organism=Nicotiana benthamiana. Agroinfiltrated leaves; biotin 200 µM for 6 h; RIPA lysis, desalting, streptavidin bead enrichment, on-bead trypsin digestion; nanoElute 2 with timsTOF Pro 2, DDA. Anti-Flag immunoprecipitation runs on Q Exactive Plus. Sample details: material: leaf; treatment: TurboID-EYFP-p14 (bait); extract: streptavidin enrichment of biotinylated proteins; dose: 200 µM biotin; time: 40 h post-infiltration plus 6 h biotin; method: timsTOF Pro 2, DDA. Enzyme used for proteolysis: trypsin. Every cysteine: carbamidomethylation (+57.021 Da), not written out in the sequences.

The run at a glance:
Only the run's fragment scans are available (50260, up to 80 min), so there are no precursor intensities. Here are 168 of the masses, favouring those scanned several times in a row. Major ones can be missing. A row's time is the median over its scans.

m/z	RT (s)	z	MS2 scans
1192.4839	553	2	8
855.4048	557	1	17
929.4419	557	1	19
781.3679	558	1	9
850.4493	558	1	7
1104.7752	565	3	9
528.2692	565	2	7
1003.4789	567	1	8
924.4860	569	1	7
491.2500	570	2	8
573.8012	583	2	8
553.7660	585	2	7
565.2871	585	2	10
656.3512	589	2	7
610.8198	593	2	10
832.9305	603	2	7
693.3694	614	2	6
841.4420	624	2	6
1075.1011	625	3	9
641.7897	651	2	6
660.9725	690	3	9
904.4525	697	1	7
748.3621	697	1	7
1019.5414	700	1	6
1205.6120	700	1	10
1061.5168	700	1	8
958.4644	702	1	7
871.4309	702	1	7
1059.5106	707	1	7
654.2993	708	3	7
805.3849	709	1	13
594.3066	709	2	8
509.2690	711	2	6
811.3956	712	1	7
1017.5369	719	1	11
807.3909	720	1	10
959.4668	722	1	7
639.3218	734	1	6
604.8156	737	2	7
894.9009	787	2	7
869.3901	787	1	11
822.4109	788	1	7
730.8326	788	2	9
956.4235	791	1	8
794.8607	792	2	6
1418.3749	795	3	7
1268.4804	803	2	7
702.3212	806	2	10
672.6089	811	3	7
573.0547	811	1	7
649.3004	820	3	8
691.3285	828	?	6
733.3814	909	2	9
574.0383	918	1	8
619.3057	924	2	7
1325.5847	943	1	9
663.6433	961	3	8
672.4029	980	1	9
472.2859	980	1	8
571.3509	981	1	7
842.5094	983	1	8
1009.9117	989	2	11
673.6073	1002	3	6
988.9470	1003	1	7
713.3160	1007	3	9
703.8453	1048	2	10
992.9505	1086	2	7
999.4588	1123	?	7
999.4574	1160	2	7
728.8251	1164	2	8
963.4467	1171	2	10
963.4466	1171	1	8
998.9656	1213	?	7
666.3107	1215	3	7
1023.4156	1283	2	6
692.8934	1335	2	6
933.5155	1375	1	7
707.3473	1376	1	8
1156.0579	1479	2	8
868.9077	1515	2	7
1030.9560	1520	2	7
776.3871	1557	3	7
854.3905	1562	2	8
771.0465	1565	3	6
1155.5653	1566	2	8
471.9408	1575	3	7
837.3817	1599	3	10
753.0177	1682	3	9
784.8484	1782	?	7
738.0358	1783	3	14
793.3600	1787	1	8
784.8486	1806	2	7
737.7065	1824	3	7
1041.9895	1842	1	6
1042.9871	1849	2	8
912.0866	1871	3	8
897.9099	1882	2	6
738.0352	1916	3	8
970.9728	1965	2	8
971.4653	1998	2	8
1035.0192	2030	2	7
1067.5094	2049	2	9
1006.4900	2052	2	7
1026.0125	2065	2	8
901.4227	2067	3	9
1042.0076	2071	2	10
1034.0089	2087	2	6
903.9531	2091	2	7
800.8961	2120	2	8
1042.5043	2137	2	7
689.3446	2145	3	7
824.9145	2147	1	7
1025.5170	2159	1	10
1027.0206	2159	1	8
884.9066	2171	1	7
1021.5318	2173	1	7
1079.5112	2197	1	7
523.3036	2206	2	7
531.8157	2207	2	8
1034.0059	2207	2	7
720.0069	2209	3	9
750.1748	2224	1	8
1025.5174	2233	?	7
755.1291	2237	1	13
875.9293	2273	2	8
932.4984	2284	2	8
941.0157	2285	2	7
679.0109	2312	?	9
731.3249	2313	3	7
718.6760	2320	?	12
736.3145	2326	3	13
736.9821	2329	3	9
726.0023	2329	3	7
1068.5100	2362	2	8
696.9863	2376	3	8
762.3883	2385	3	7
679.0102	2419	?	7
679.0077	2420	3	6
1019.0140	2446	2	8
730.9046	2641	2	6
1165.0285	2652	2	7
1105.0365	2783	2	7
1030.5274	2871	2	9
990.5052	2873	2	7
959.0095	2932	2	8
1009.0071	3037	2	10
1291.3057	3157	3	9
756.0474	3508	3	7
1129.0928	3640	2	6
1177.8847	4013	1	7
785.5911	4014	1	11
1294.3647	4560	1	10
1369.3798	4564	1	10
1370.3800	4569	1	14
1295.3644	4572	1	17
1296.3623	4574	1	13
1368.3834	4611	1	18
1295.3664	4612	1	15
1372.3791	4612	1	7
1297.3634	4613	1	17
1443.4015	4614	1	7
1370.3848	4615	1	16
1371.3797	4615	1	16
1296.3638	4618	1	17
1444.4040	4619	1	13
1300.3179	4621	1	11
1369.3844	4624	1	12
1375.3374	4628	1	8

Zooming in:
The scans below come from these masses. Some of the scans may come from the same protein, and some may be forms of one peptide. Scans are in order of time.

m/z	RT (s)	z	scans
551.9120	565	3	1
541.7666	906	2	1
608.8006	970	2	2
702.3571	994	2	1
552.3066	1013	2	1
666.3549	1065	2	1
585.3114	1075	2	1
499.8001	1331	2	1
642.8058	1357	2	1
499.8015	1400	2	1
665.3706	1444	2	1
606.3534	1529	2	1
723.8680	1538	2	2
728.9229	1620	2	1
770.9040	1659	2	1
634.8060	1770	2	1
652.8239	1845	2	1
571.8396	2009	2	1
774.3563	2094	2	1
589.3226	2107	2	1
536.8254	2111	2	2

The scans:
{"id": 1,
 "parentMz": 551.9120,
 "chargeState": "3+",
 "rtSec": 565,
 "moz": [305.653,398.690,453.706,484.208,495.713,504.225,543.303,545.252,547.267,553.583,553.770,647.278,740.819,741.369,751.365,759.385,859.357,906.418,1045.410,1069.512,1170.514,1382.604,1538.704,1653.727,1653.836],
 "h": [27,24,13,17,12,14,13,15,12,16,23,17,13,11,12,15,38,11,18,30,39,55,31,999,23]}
Peptide call: DRPDYPDADYRDR, confident
From: Uncharacterized protein LOC107798755 isoform X1 (LOC107798755, A0A1S4ALF1, Nicotiana tabacum)
Peak assignments: 1653.727 -> p, 1382.604 -> y11, 1170.514 -> y9, 859.357 -> b7, 1538.704 -> y12, 1045.410 -> b9, 647.278 -> b5, 484.208 -> b4, 504.225 -> y8++, 495.713 -> y8-NH3++

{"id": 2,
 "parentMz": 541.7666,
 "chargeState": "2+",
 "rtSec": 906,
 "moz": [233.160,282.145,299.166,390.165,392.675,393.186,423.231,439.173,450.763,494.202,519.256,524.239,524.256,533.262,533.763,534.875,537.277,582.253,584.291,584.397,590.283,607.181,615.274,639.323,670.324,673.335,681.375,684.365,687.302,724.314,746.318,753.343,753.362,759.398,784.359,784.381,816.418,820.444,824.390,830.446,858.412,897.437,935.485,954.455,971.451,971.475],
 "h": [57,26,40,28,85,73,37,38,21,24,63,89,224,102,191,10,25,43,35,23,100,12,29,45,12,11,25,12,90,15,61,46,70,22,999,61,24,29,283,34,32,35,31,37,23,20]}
Peptide call: QGIPYEYGR, confident
From: UDP-glucose 4,6-dehydratase (LOC104226119, A0A1U7W8H4, Nicotiana sylvestris)
Peak assignments: 784.359 -> y6, 687.302 -> y5, 524.239 -> y4, 392.675 -> y6++, 299.166 -> b3, 954.455 -> y8, 897.437 -> y7, 282.145 -> b3-NH3

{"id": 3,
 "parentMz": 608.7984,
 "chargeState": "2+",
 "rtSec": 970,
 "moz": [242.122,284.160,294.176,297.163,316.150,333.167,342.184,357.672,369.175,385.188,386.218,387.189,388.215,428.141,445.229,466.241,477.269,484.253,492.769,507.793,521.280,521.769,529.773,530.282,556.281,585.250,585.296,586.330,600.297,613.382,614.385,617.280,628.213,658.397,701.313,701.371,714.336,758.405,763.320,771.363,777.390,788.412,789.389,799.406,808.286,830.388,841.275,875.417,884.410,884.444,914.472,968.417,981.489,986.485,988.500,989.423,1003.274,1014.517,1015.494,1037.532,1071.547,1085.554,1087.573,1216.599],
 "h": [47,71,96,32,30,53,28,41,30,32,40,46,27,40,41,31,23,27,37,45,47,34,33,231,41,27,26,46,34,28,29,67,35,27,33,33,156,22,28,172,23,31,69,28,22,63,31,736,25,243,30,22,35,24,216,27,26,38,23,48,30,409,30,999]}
Peptide call: MPISSDLSNPR, confident
From: UDP-glucose 4,6-dehydratase (LOC104226119, A0A1U7W8H4, Nicotiana sylvestris)
Peak assignments: 1216.599 -> p, 875.417 -> y8, 1085.554 -> y10, 988.500 -> y9, 771.363 -> y7-NH3, 586.330 -> y5, 386.218 -> y3, 600.297 -> p-NH3++, 701.371 -> y6, 316.150 -> internal-SDL, 342.184 -> b3

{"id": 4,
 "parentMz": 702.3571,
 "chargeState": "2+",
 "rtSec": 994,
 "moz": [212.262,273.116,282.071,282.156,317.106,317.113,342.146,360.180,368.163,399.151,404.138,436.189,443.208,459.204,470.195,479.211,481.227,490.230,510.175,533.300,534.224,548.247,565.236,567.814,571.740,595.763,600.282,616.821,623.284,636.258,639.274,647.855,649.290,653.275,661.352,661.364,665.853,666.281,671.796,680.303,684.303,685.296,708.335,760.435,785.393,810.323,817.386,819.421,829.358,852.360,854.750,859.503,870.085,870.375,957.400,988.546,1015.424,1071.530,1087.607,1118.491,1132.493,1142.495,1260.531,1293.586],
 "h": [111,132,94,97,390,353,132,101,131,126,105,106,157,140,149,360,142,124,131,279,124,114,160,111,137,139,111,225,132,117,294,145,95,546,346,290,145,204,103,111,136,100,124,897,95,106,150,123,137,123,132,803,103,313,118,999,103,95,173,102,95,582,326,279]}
Peptide call: SNDVEVVQSTGLR, confident
From: Uncharacterized protein At2g24330-like (LOC104215795, A0A1U7VGI1, Nicotiana sylvestris)
Peak assignments: 988.546 -> y9, 760.435 -> y7, 859.503 -> y8, 317.106 -> b3, 661.364 -> y6, 533.300 -> y5, 1087.607 -> y10, 399.151 -> b4-NH3

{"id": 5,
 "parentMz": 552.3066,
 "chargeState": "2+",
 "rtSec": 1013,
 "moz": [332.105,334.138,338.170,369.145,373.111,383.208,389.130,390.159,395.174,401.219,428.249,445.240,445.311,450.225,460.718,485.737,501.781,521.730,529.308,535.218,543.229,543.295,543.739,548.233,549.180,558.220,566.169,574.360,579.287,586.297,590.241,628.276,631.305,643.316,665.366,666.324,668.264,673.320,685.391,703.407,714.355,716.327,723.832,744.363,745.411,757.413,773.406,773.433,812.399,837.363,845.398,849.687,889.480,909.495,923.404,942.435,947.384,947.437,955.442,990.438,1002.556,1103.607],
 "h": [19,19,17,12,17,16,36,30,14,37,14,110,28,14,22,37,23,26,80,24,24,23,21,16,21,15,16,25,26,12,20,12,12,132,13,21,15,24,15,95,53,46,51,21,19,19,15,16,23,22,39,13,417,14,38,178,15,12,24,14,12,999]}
Peptide call: TLWEEGLKK, confident
From: a variant or close relative of UDP-glucose 4,6-dehydratase (LOC104226119, A0A1U7W8H4, Nicotiana sylvestris)
Peak assignments: 1103.607 -> p, 889.480 -> y7, 445.240 -> y7++, 703.407 -> y6, 716.327 -> b6, 401.219 -> b3, 445.311 -> y4, 574.360 -> y5, 543.295 -> p-H2O++, 501.781 -> y8++, 383.208 -> b3-H2O, 685.391 -> y6-H2O, 428.249 -> internal-EGLK, 1002.556 -> y8

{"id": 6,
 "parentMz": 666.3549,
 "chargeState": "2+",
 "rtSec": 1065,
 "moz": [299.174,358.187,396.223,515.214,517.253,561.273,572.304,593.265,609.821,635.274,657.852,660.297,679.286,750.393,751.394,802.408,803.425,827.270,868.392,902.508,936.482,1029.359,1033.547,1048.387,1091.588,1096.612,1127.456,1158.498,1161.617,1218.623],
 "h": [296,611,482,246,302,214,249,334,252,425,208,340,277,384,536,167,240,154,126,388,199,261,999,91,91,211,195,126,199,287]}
Peptide call: IGQPSVSQGFVGR, probable
From: Uncharacterized protein LOC104213506 (LOC104213506, A0A1U7VHK1, Nicotiana sylvestris)
Peak assignments: 1033.547 -> y10, 396.223 -> b4, 750.393 -> y7, 299.174 -> b3, 1218.623 -> y12, 609.821 -> y12++, 572.304 -> y11-H2O++, 657.852 -> p-NH3++, 936.482 -> y9, 1161.617 -> y11

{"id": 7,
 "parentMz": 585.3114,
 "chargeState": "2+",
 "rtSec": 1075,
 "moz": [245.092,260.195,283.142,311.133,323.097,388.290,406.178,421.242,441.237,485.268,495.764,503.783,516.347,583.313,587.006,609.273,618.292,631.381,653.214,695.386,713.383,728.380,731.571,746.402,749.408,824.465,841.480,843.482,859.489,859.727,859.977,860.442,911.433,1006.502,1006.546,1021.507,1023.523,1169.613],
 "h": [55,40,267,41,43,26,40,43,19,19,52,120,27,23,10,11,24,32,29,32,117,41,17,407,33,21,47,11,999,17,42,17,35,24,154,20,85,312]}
Peptide call: YFLDDQKLK, confident
From: UDP-glucose 4,6-dehydratase (LOC104226119, A0A1U7W8H4, Nicotiana sylvestris)
Peak assignments: 859.489 -> y7, 746.402 -> y6, 1169.613 -> p, 283.142 -> a2, 1006.546 -> y8, 503.783 -> y8++, 1023.523 -> b8, 841.480 -> y7-H2O, 421.242 -> y7-H2O++, 311.133 -> b2, 728.380 -> y6-H2O, 260.195 -> y2, 631.381 -> y5, 516.347 -> y4, 388.290 -> y3, 1006.502 -> b8-NH3, 485.268 -> internal-DQKL

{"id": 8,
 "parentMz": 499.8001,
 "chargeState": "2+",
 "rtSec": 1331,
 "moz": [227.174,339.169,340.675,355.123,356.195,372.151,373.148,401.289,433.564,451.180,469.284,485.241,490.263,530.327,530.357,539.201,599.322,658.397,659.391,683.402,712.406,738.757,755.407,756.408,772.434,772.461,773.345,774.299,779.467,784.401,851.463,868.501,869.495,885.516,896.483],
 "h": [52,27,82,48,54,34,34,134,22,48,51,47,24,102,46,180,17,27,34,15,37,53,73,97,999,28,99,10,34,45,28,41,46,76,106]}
Peptide call: LLNQELLR, possible / LLNQEILR, possible
I/L variants: identical fragment masses.
From: KH domain-containing protein At5g56140 isoform X1 (LOC104214175, A0A1U7VJU0, Nicotiana sylvestris)
Peak assignments (first sequence): 772.434 -> y6, 401.289 -> y3, 530.327 -> y4, 885.516 -> y7, 755.407 -> y6-NH3, 356.195 -> internal-LNQ, 227.174 -> b2, 469.284 -> b4, 485.241 -> internal-LNQE, 868.501 -> y7-NH3, 372.151 -> internal-NQE, 658.397 -> y5

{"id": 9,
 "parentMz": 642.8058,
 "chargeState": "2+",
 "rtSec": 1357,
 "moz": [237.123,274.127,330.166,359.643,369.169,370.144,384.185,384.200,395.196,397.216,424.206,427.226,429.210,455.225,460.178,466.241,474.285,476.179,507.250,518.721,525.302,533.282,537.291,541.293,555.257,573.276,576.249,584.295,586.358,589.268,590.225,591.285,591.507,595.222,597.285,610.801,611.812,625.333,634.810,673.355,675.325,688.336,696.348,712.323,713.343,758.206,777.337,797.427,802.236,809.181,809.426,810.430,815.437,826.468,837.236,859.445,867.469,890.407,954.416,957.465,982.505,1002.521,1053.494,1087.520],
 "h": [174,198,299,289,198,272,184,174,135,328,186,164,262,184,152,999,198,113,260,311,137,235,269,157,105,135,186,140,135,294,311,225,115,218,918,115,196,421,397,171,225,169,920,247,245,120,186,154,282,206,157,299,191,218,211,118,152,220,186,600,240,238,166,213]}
Peptide call: AGAEM(ox)LVMAYGR, confident
From: UDP-glucose 4,6-dehydratase (LOC104226119, A0A1U7W8H4, Nicotiana sylvestris)
Peak assignments: 466.241 -> y4, 696.348 -> y6, 597.285 -> y5, 589.268 -> b6, 890.407 -> b9, 688.336 -> b7, 1053.494 -> b10, 809.426 -> y7, 395.196 -> y3, 476.179 -> b5

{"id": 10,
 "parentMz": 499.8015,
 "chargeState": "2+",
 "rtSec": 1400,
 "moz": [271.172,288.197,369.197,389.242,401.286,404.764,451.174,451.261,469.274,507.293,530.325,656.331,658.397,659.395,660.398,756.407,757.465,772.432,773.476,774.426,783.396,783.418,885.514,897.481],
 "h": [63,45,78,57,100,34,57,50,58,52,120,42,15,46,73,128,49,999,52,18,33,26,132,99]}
Peptide call: LLNQELLR, possible / LLNQEILR, possible
I/L variants: identical fragment masses.
From: KH domain-containing protein At5g56140 isoform X1 (LOC104214175, A0A1U7VJU0, Nicotiana sylvestris)
Peak assignments (first sequence): 772.432 -> y6, 885.514 -> y7, 530.325 -> y4, 401.286 -> y3, 271.172 -> y2-NH3, 469.274 -> b4, 451.261 -> b4-H2O, 658.397 -> y5

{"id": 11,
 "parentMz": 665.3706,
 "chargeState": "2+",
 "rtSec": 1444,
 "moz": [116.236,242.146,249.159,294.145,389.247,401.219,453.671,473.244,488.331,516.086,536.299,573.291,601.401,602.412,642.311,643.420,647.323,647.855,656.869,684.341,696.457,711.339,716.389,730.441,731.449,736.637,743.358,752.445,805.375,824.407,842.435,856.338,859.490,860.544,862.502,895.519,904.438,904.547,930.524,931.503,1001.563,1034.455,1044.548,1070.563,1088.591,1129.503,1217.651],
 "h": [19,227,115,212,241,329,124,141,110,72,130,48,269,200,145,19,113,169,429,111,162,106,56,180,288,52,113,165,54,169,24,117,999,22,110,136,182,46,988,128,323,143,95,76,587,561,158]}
Peptide call: LQSAAEEIVLTR, confident
From: Large subunit GTPase 1 homolog (LOC104220795, A0A1U7W5X4, Nicotiana sylvestris)
Peak assignments: 859.490 -> y7, 930.524 -> y8, 1088.591 -> y10, 656.869 -> p-NH3++, 1001.563 -> y9, 601.401 -> y5, 389.247 -> y3, 242.146 -> b2, 730.441 -> y6, 824.407 -> b8-H2O, 711.339 -> b7-H2O, 1070.563 -> y10-H2O, 842.435 -> b8

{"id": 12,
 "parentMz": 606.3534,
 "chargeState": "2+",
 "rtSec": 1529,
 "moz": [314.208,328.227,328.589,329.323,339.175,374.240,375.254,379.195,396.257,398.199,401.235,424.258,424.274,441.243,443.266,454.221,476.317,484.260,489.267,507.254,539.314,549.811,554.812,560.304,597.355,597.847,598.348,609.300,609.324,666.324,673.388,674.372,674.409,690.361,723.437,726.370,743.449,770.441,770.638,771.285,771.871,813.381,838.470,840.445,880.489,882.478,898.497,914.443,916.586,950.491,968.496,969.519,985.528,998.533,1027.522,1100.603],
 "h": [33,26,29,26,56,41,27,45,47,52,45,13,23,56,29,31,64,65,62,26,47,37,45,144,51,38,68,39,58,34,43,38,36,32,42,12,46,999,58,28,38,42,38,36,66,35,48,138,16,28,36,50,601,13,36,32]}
Peptide call: ILSQPLADIGGK, confident
From: Porphobilinogen deaminase, chloroplastic (LOC104218424, A0A1U7VYY0, Nicotiana sylvestris)
Peak assignments: 770.441 -> y8, 985.528 -> y10, 560.304 -> y6, 880.489 -> y9-H2O, 484.260 -> y10-H2O++, 489.267 -> y5, 441.243 -> y9-NH3++, 898.497 -> y9, 539.314 -> b5, 673.388 -> y7, 723.437 -> b7, 374.240 -> y4, 838.470 -> b8, 549.811 -> y11++, 968.496 -> y10-NH3, 314.208 -> b3, 424.258 -> b4-H2O

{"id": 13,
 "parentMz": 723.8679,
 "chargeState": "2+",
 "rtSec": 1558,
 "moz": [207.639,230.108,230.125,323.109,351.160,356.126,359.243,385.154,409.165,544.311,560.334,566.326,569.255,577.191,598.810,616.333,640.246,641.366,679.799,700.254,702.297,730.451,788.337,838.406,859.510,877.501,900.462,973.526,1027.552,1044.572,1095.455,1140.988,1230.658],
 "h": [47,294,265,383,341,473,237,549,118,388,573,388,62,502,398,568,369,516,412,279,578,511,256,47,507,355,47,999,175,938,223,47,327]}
Peptide call: DTWANEAVAQTIK, probable
From: UBX domain-containing protein (LOC104225683, A0A1U7WF11, Nicotiana sylvestris)
Peak assignments: 973.526 -> y9, 1044.572 -> y10, 560.334 -> y5, 385.154 -> b3-H2O, 730.451 -> y7, 1230.658 -> y11, 700.254 -> b6-NH3, 1027.552 -> y10-NH3

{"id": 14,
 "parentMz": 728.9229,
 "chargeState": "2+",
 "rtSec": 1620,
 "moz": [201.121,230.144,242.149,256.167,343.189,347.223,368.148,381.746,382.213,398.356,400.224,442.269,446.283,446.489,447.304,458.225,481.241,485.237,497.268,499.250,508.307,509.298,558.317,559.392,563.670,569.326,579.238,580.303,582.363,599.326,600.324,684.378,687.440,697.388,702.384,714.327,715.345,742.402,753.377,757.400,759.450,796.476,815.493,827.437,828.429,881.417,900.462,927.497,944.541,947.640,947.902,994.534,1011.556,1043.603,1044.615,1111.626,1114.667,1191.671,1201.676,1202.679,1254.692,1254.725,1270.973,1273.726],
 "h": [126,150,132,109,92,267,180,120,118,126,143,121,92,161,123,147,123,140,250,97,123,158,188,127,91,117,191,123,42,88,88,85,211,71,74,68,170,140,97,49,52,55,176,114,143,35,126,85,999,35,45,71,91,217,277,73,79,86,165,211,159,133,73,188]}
Peptide call: ALASAVEQQLVVTK, confident
From: Uncharacterized protein LOC104231501 (LOC104231501, A0A1U7WSA3, Nicotiana sylvestris)
Peak assignments: 944.541 -> y8, 1044.615 -> y9 iso1, 347.223 -> y3, 1043.603 -> y9, 687.440 -> y6, 1202.679 -> y11 iso1, 815.493 -> y7, 1201.676 -> y11, 1254.692 -> y12-H2O, 485.237 -> internal-VEQQ, 559.392 -> y5, 256.167 -> b3, 499.250 -> internal-EQQL, 753.377 -> b8-NH3, 1011.556 -> b10, 1191.671 -> b12-H2O, 927.497 -> y8-NH3, 1114.667 -> y10, 994.534 -> b10-NH3

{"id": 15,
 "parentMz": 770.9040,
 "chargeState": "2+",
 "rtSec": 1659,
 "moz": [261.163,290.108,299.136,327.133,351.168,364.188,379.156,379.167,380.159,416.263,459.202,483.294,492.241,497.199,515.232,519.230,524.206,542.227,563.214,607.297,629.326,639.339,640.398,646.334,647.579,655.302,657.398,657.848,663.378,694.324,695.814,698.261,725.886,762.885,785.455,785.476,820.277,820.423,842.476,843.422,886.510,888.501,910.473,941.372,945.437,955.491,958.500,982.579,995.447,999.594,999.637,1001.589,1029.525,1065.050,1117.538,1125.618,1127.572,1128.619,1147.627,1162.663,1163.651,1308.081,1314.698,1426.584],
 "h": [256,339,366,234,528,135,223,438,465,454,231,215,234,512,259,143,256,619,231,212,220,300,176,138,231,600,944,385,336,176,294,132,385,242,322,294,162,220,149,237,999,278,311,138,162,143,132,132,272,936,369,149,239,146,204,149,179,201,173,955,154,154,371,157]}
Peptide call: TNYYITQQLIQR, confident
From: Uncharacterized protein At2g24330-like (LOC104215795, A0A1U7VGI1, Nicotiana sylvestris)
Peak assignments: 886.510 -> y7, 1162.663 -> y9, 657.398 -> y5, 999.594 -> y8, 542.227 -> b4, 655.302 -> b5, 351.168 -> a3, 416.263 -> y3, 785.455 -> y6, 995.447 -> b8-NH3, 524.206 -> b4-H2O, 379.156 -> b3, 483.294 -> internal-QQLI, 982.579 -> y8-NH3

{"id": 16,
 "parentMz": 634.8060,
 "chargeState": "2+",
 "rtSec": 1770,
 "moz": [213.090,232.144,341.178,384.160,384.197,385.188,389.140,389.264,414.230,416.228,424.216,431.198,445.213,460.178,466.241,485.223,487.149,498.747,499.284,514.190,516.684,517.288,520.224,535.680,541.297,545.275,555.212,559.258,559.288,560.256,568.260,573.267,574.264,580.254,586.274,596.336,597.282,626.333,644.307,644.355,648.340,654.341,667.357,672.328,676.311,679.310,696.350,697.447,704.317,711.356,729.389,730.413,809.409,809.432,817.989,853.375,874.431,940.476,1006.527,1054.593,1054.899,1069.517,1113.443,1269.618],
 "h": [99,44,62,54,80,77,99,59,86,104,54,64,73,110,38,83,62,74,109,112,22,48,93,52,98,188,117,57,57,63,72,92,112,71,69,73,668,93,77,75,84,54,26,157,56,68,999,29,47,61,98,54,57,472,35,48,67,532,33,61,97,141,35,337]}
Against scan 9, the neutral mass is about 16.00 Da lighter. Shared peaks include scan 9's y4, y5, y6 and y7. Shifted by that mass: scan 9's b5 to 460.178, b6 to 573.267, b7 to 672.328.
Peptide call: AGAEMLVMAYGR, confident
From: UDP-glucose 4,6-dehydratase (LOC104226119, A0A1U7W8H4, Nicotiana sylvestris)
Peak assignments: 696.350 -> y6, 597.282 -> y5, 940.476 -> y8, 809.432 -> y7, 545.275 -> a6, 672.328 -> b7, 1069.517 -> y9, 460.178 -> b5, 573.267 -> b6, 445.213 -> internal-AEML, 580.254 -> y5-NH3, 874.431 -> b9, 232.144 -> y2, 466.241 -> y4

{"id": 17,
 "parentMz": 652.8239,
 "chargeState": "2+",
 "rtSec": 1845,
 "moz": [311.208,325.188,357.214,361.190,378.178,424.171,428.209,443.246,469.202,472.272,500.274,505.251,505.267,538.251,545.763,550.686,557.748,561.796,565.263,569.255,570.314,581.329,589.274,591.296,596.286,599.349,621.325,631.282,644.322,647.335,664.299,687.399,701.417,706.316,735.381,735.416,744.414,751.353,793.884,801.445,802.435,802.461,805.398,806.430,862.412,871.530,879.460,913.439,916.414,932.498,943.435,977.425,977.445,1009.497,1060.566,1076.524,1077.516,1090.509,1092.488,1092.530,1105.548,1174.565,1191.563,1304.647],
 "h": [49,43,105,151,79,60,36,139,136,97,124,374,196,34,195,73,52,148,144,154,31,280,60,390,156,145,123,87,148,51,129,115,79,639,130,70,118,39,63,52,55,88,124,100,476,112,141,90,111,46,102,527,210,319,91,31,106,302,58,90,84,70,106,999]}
Peptide call: LTLDGVDVMGER, confident
From: Lipase ROG1 (LOC104225786, A0A1U7W7F1, Nicotiana sylvestris)
Peak assignments: 706.316 -> y6, 862.412 -> y8, 591.296 -> y5, 1090.509 -> y10, 581.329 -> b6-H2O, 977.445 -> y9, 545.763 -> y10++, 596.286 -> y11++, 361.190 -> y3, 644.322 -> p-NH3++, 599.349 -> b6, 443.246 -> b4, 500.274 -> b5, 805.398 -> y7, 1191.563 -> y11

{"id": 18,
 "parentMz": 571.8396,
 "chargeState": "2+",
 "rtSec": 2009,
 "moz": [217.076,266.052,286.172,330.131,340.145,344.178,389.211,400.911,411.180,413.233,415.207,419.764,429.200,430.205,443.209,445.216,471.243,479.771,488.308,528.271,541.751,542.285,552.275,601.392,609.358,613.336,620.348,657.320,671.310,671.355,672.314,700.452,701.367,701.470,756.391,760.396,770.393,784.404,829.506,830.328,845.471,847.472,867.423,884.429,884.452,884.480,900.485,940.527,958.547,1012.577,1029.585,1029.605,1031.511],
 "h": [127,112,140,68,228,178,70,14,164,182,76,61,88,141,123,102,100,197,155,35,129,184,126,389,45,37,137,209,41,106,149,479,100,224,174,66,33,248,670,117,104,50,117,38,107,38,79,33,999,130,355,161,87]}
Peptide call: LAEEVLEVIK, confident
From: Lipase ROG1 (LOC104225786, A0A1U7W7F1, Nicotiana sylvestris)
Peak assignments: 958.547 -> y8, 829.506 -> y7, 700.452 -> y6, 601.392 -> y5, 1029.585 -> y9, 784.404 -> b7, 479.771 -> y8++, 542.285 -> b5, 488.308 -> y4, 286.172 -> a3, 443.209 -> b4, 471.243 -> internal-EEVL, 429.200 -> internal-AEEV, 330.131 -> internal-AEE, 940.527 -> y8-H2O

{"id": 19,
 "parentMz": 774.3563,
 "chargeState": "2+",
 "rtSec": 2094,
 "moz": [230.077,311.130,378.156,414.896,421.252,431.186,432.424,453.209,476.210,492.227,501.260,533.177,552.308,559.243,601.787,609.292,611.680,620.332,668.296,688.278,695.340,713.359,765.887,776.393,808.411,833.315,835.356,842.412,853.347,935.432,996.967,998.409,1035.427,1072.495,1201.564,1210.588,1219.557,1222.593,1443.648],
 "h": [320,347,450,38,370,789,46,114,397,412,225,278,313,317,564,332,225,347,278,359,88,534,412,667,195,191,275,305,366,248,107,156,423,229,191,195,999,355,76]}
Peptide call: DNVFTEEYEFVR, confident
From: Geranylgeranyl transferase type-2 subunit alpha (LOC104228617, A0A1U7WXJ3, Nicotiana sylvestris)
Peak assignments: 1219.557 -> y9, 713.359 -> y5, 476.210 -> b4, 421.252 -> y3, 311.130 -> b3-H2O, 230.077 -> b2, 559.243 -> b5-H2O, 842.412 -> y6, 835.356 -> b7, 1072.495 -> y8, 1201.564 -> y9-H2O, 998.409 -> b8, 695.340 -> y5-H2O

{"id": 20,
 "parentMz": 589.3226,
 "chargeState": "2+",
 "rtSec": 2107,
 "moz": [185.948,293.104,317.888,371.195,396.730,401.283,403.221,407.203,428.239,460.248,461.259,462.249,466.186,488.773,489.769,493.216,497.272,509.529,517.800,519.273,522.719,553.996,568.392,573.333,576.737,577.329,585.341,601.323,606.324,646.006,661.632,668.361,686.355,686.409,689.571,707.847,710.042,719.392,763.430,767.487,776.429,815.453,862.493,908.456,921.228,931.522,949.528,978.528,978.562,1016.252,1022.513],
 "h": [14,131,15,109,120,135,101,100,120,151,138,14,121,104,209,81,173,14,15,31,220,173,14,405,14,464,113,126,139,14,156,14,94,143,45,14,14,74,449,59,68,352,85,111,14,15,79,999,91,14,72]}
Peptide call: DISVSVPFSVK, likely
From: Dolichyl-diphosphooligosaccharide--protein glycosyltransferase subunit 1 (LOC104217971, A0A1U7VNU8, Nicotiana sylvestris), if the peptide is right
Peak assignments: 577.329 -> y5, 763.430 -> y7, 862.493 -> y8, 949.528 -> y9, 931.522 -> y9-H2O
Likely also present: SLYEILGVER (2+, m/z 589.83): 460.248 -> y4, 573.333 -> y5, 719.392 -> b6, 815.453 -> y7

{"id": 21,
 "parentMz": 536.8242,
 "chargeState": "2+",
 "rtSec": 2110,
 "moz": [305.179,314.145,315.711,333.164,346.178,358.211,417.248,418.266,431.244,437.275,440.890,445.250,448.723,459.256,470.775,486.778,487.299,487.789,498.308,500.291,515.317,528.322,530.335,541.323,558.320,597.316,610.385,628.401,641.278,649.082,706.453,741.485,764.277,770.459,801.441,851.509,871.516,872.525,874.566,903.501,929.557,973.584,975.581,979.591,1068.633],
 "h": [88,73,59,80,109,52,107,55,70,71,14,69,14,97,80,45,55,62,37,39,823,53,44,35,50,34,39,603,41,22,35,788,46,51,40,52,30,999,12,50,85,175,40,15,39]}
Peptide call: VTMILPLTGK, confident
From: Chalcone--flavanone isomerase (CHI, Q33DL3, Nicotiana tabacum)
Peak assignments: 872.525 -> y8, 515.317 -> y5, 741.485 -> y7, 628.401 -> y6, 973.584 -> y9, 346.178 -> internal-TMI, 305.179 -> y3, 445.250 -> b4, 418.266 -> y4, 851.509 -> b8-H2O, 610.385 -> y6-H2O

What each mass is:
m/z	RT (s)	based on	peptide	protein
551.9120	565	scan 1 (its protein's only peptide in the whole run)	DRPDYPDADYRDR	Uncharacterized protein LOC107798755 isoform X1 (A0A1S4ALF1) (rests on one peptide)
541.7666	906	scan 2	QGIPYEYGR	UDP-glucose 4,6-dehydratase (A0A1U7W8H4)
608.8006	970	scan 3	MPISSDLSNPR	UDP-glucose 4,6-dehydratase (A0A1U7W8H4)
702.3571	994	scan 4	SNDVEVVQSTGLR	Uncharacterized protein At2g24330-like (A0A1U7VGI1)
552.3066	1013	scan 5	TLWEEGLKK	a variant or close relative of UDP-glucose 4,6-dehydratase (A0A1U7W8H4)
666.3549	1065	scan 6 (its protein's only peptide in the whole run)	IGQPSVSQGFVGR	Uncharacterized protein LOC104213506 (A0A1U7VHK1) (rests on one peptide)
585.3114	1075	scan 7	YFLDDQKLK	UDP-glucose 4,6-dehydratase (A0A1U7W8H4)
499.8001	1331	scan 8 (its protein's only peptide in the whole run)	LLNQELLR (I or L uncertain)	KH domain-containing protein At5g56140 isoform X1 (A0A1U7VJU0) (rests on one peptide)
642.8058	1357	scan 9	AGAEM(ox)LVMAYGR	UDP-glucose 4,6-dehydratase (A0A1U7W8H4)
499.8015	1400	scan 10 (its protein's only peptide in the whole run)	LLNQELLR (I or L uncertain)	KH domain-containing protein At5g56140 isoform X1 (A0A1U7VJU0) (rests on one peptide)
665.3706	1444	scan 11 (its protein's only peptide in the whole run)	LQSAAEEIVLTR	Large subunit GTPase 1 homolog (A0A1U7W5X4) (rests on one peptide)
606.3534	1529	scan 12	ILSQPLADIGGK	Porphobilinogen deaminase, chloroplastic (A0A1U7VYY0)
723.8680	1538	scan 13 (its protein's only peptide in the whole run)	DTWANEAVAQTIK	UBX domain-containing protein (A0A1U7WF11) (rests on one peptide)
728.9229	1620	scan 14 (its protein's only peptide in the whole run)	ALASAVEQQLVVTK	Uncharacterized protein LOC104231501 (A0A1U7WSA3) (rests on one peptide)
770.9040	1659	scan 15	TNYYITQQLIQR	Uncharacterized protein At2g24330-like (A0A1U7VGI1)
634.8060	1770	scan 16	AGAEMLVMAYGR	UDP-glucose 4,6-dehydratase (A0A1U7W8H4)
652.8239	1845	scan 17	LTLDGVDVMGER	Lipase ROG1 (A0A1U7W7F1)
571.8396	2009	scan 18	LAEEVLEVIK	Lipase ROG1 (A0A1U7W7F1)
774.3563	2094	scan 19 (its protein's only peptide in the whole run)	DNVFTEEYEFVR	Geranylgeranyl transferase type-2 subunit alpha (A0A1U7WXJ3) (rests on one peptide)
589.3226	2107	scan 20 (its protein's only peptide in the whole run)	DISVSVPFSVK (uncertain)	Dolichyl-diphosphooligosaccharide--protein glycosyltransferase subunit 1 (A0A1U7VNU8), if the peptide is right (rests on one peptide)
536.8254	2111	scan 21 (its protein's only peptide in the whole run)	VTMILPLTGK	CHI (rests on one peptide)

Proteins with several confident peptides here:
- Scans 2, 3, 5, 7, 9 and 16: 5 peptides of UDP-glucose 4,6-dehydratase (LOC104226119, A0A1U7W8H4, Nicotiana sylvestris) or of its close relatives.
- Scans 4 and 15: 2 peptides of Uncharacterized protein At2g24330-like (LOC104215795, A0A1U7VGI1, Nicotiana sylvestris). These scans cover residues 166-177 and 219-231 of its 404 residues.
- Scans 17 and 18: 2 peptides of Lipase ROG1 (LOC104225786, A0A1U7W7F1, Nicotiana sylvestris). These scans cover residues 78-99 of its 360 residues.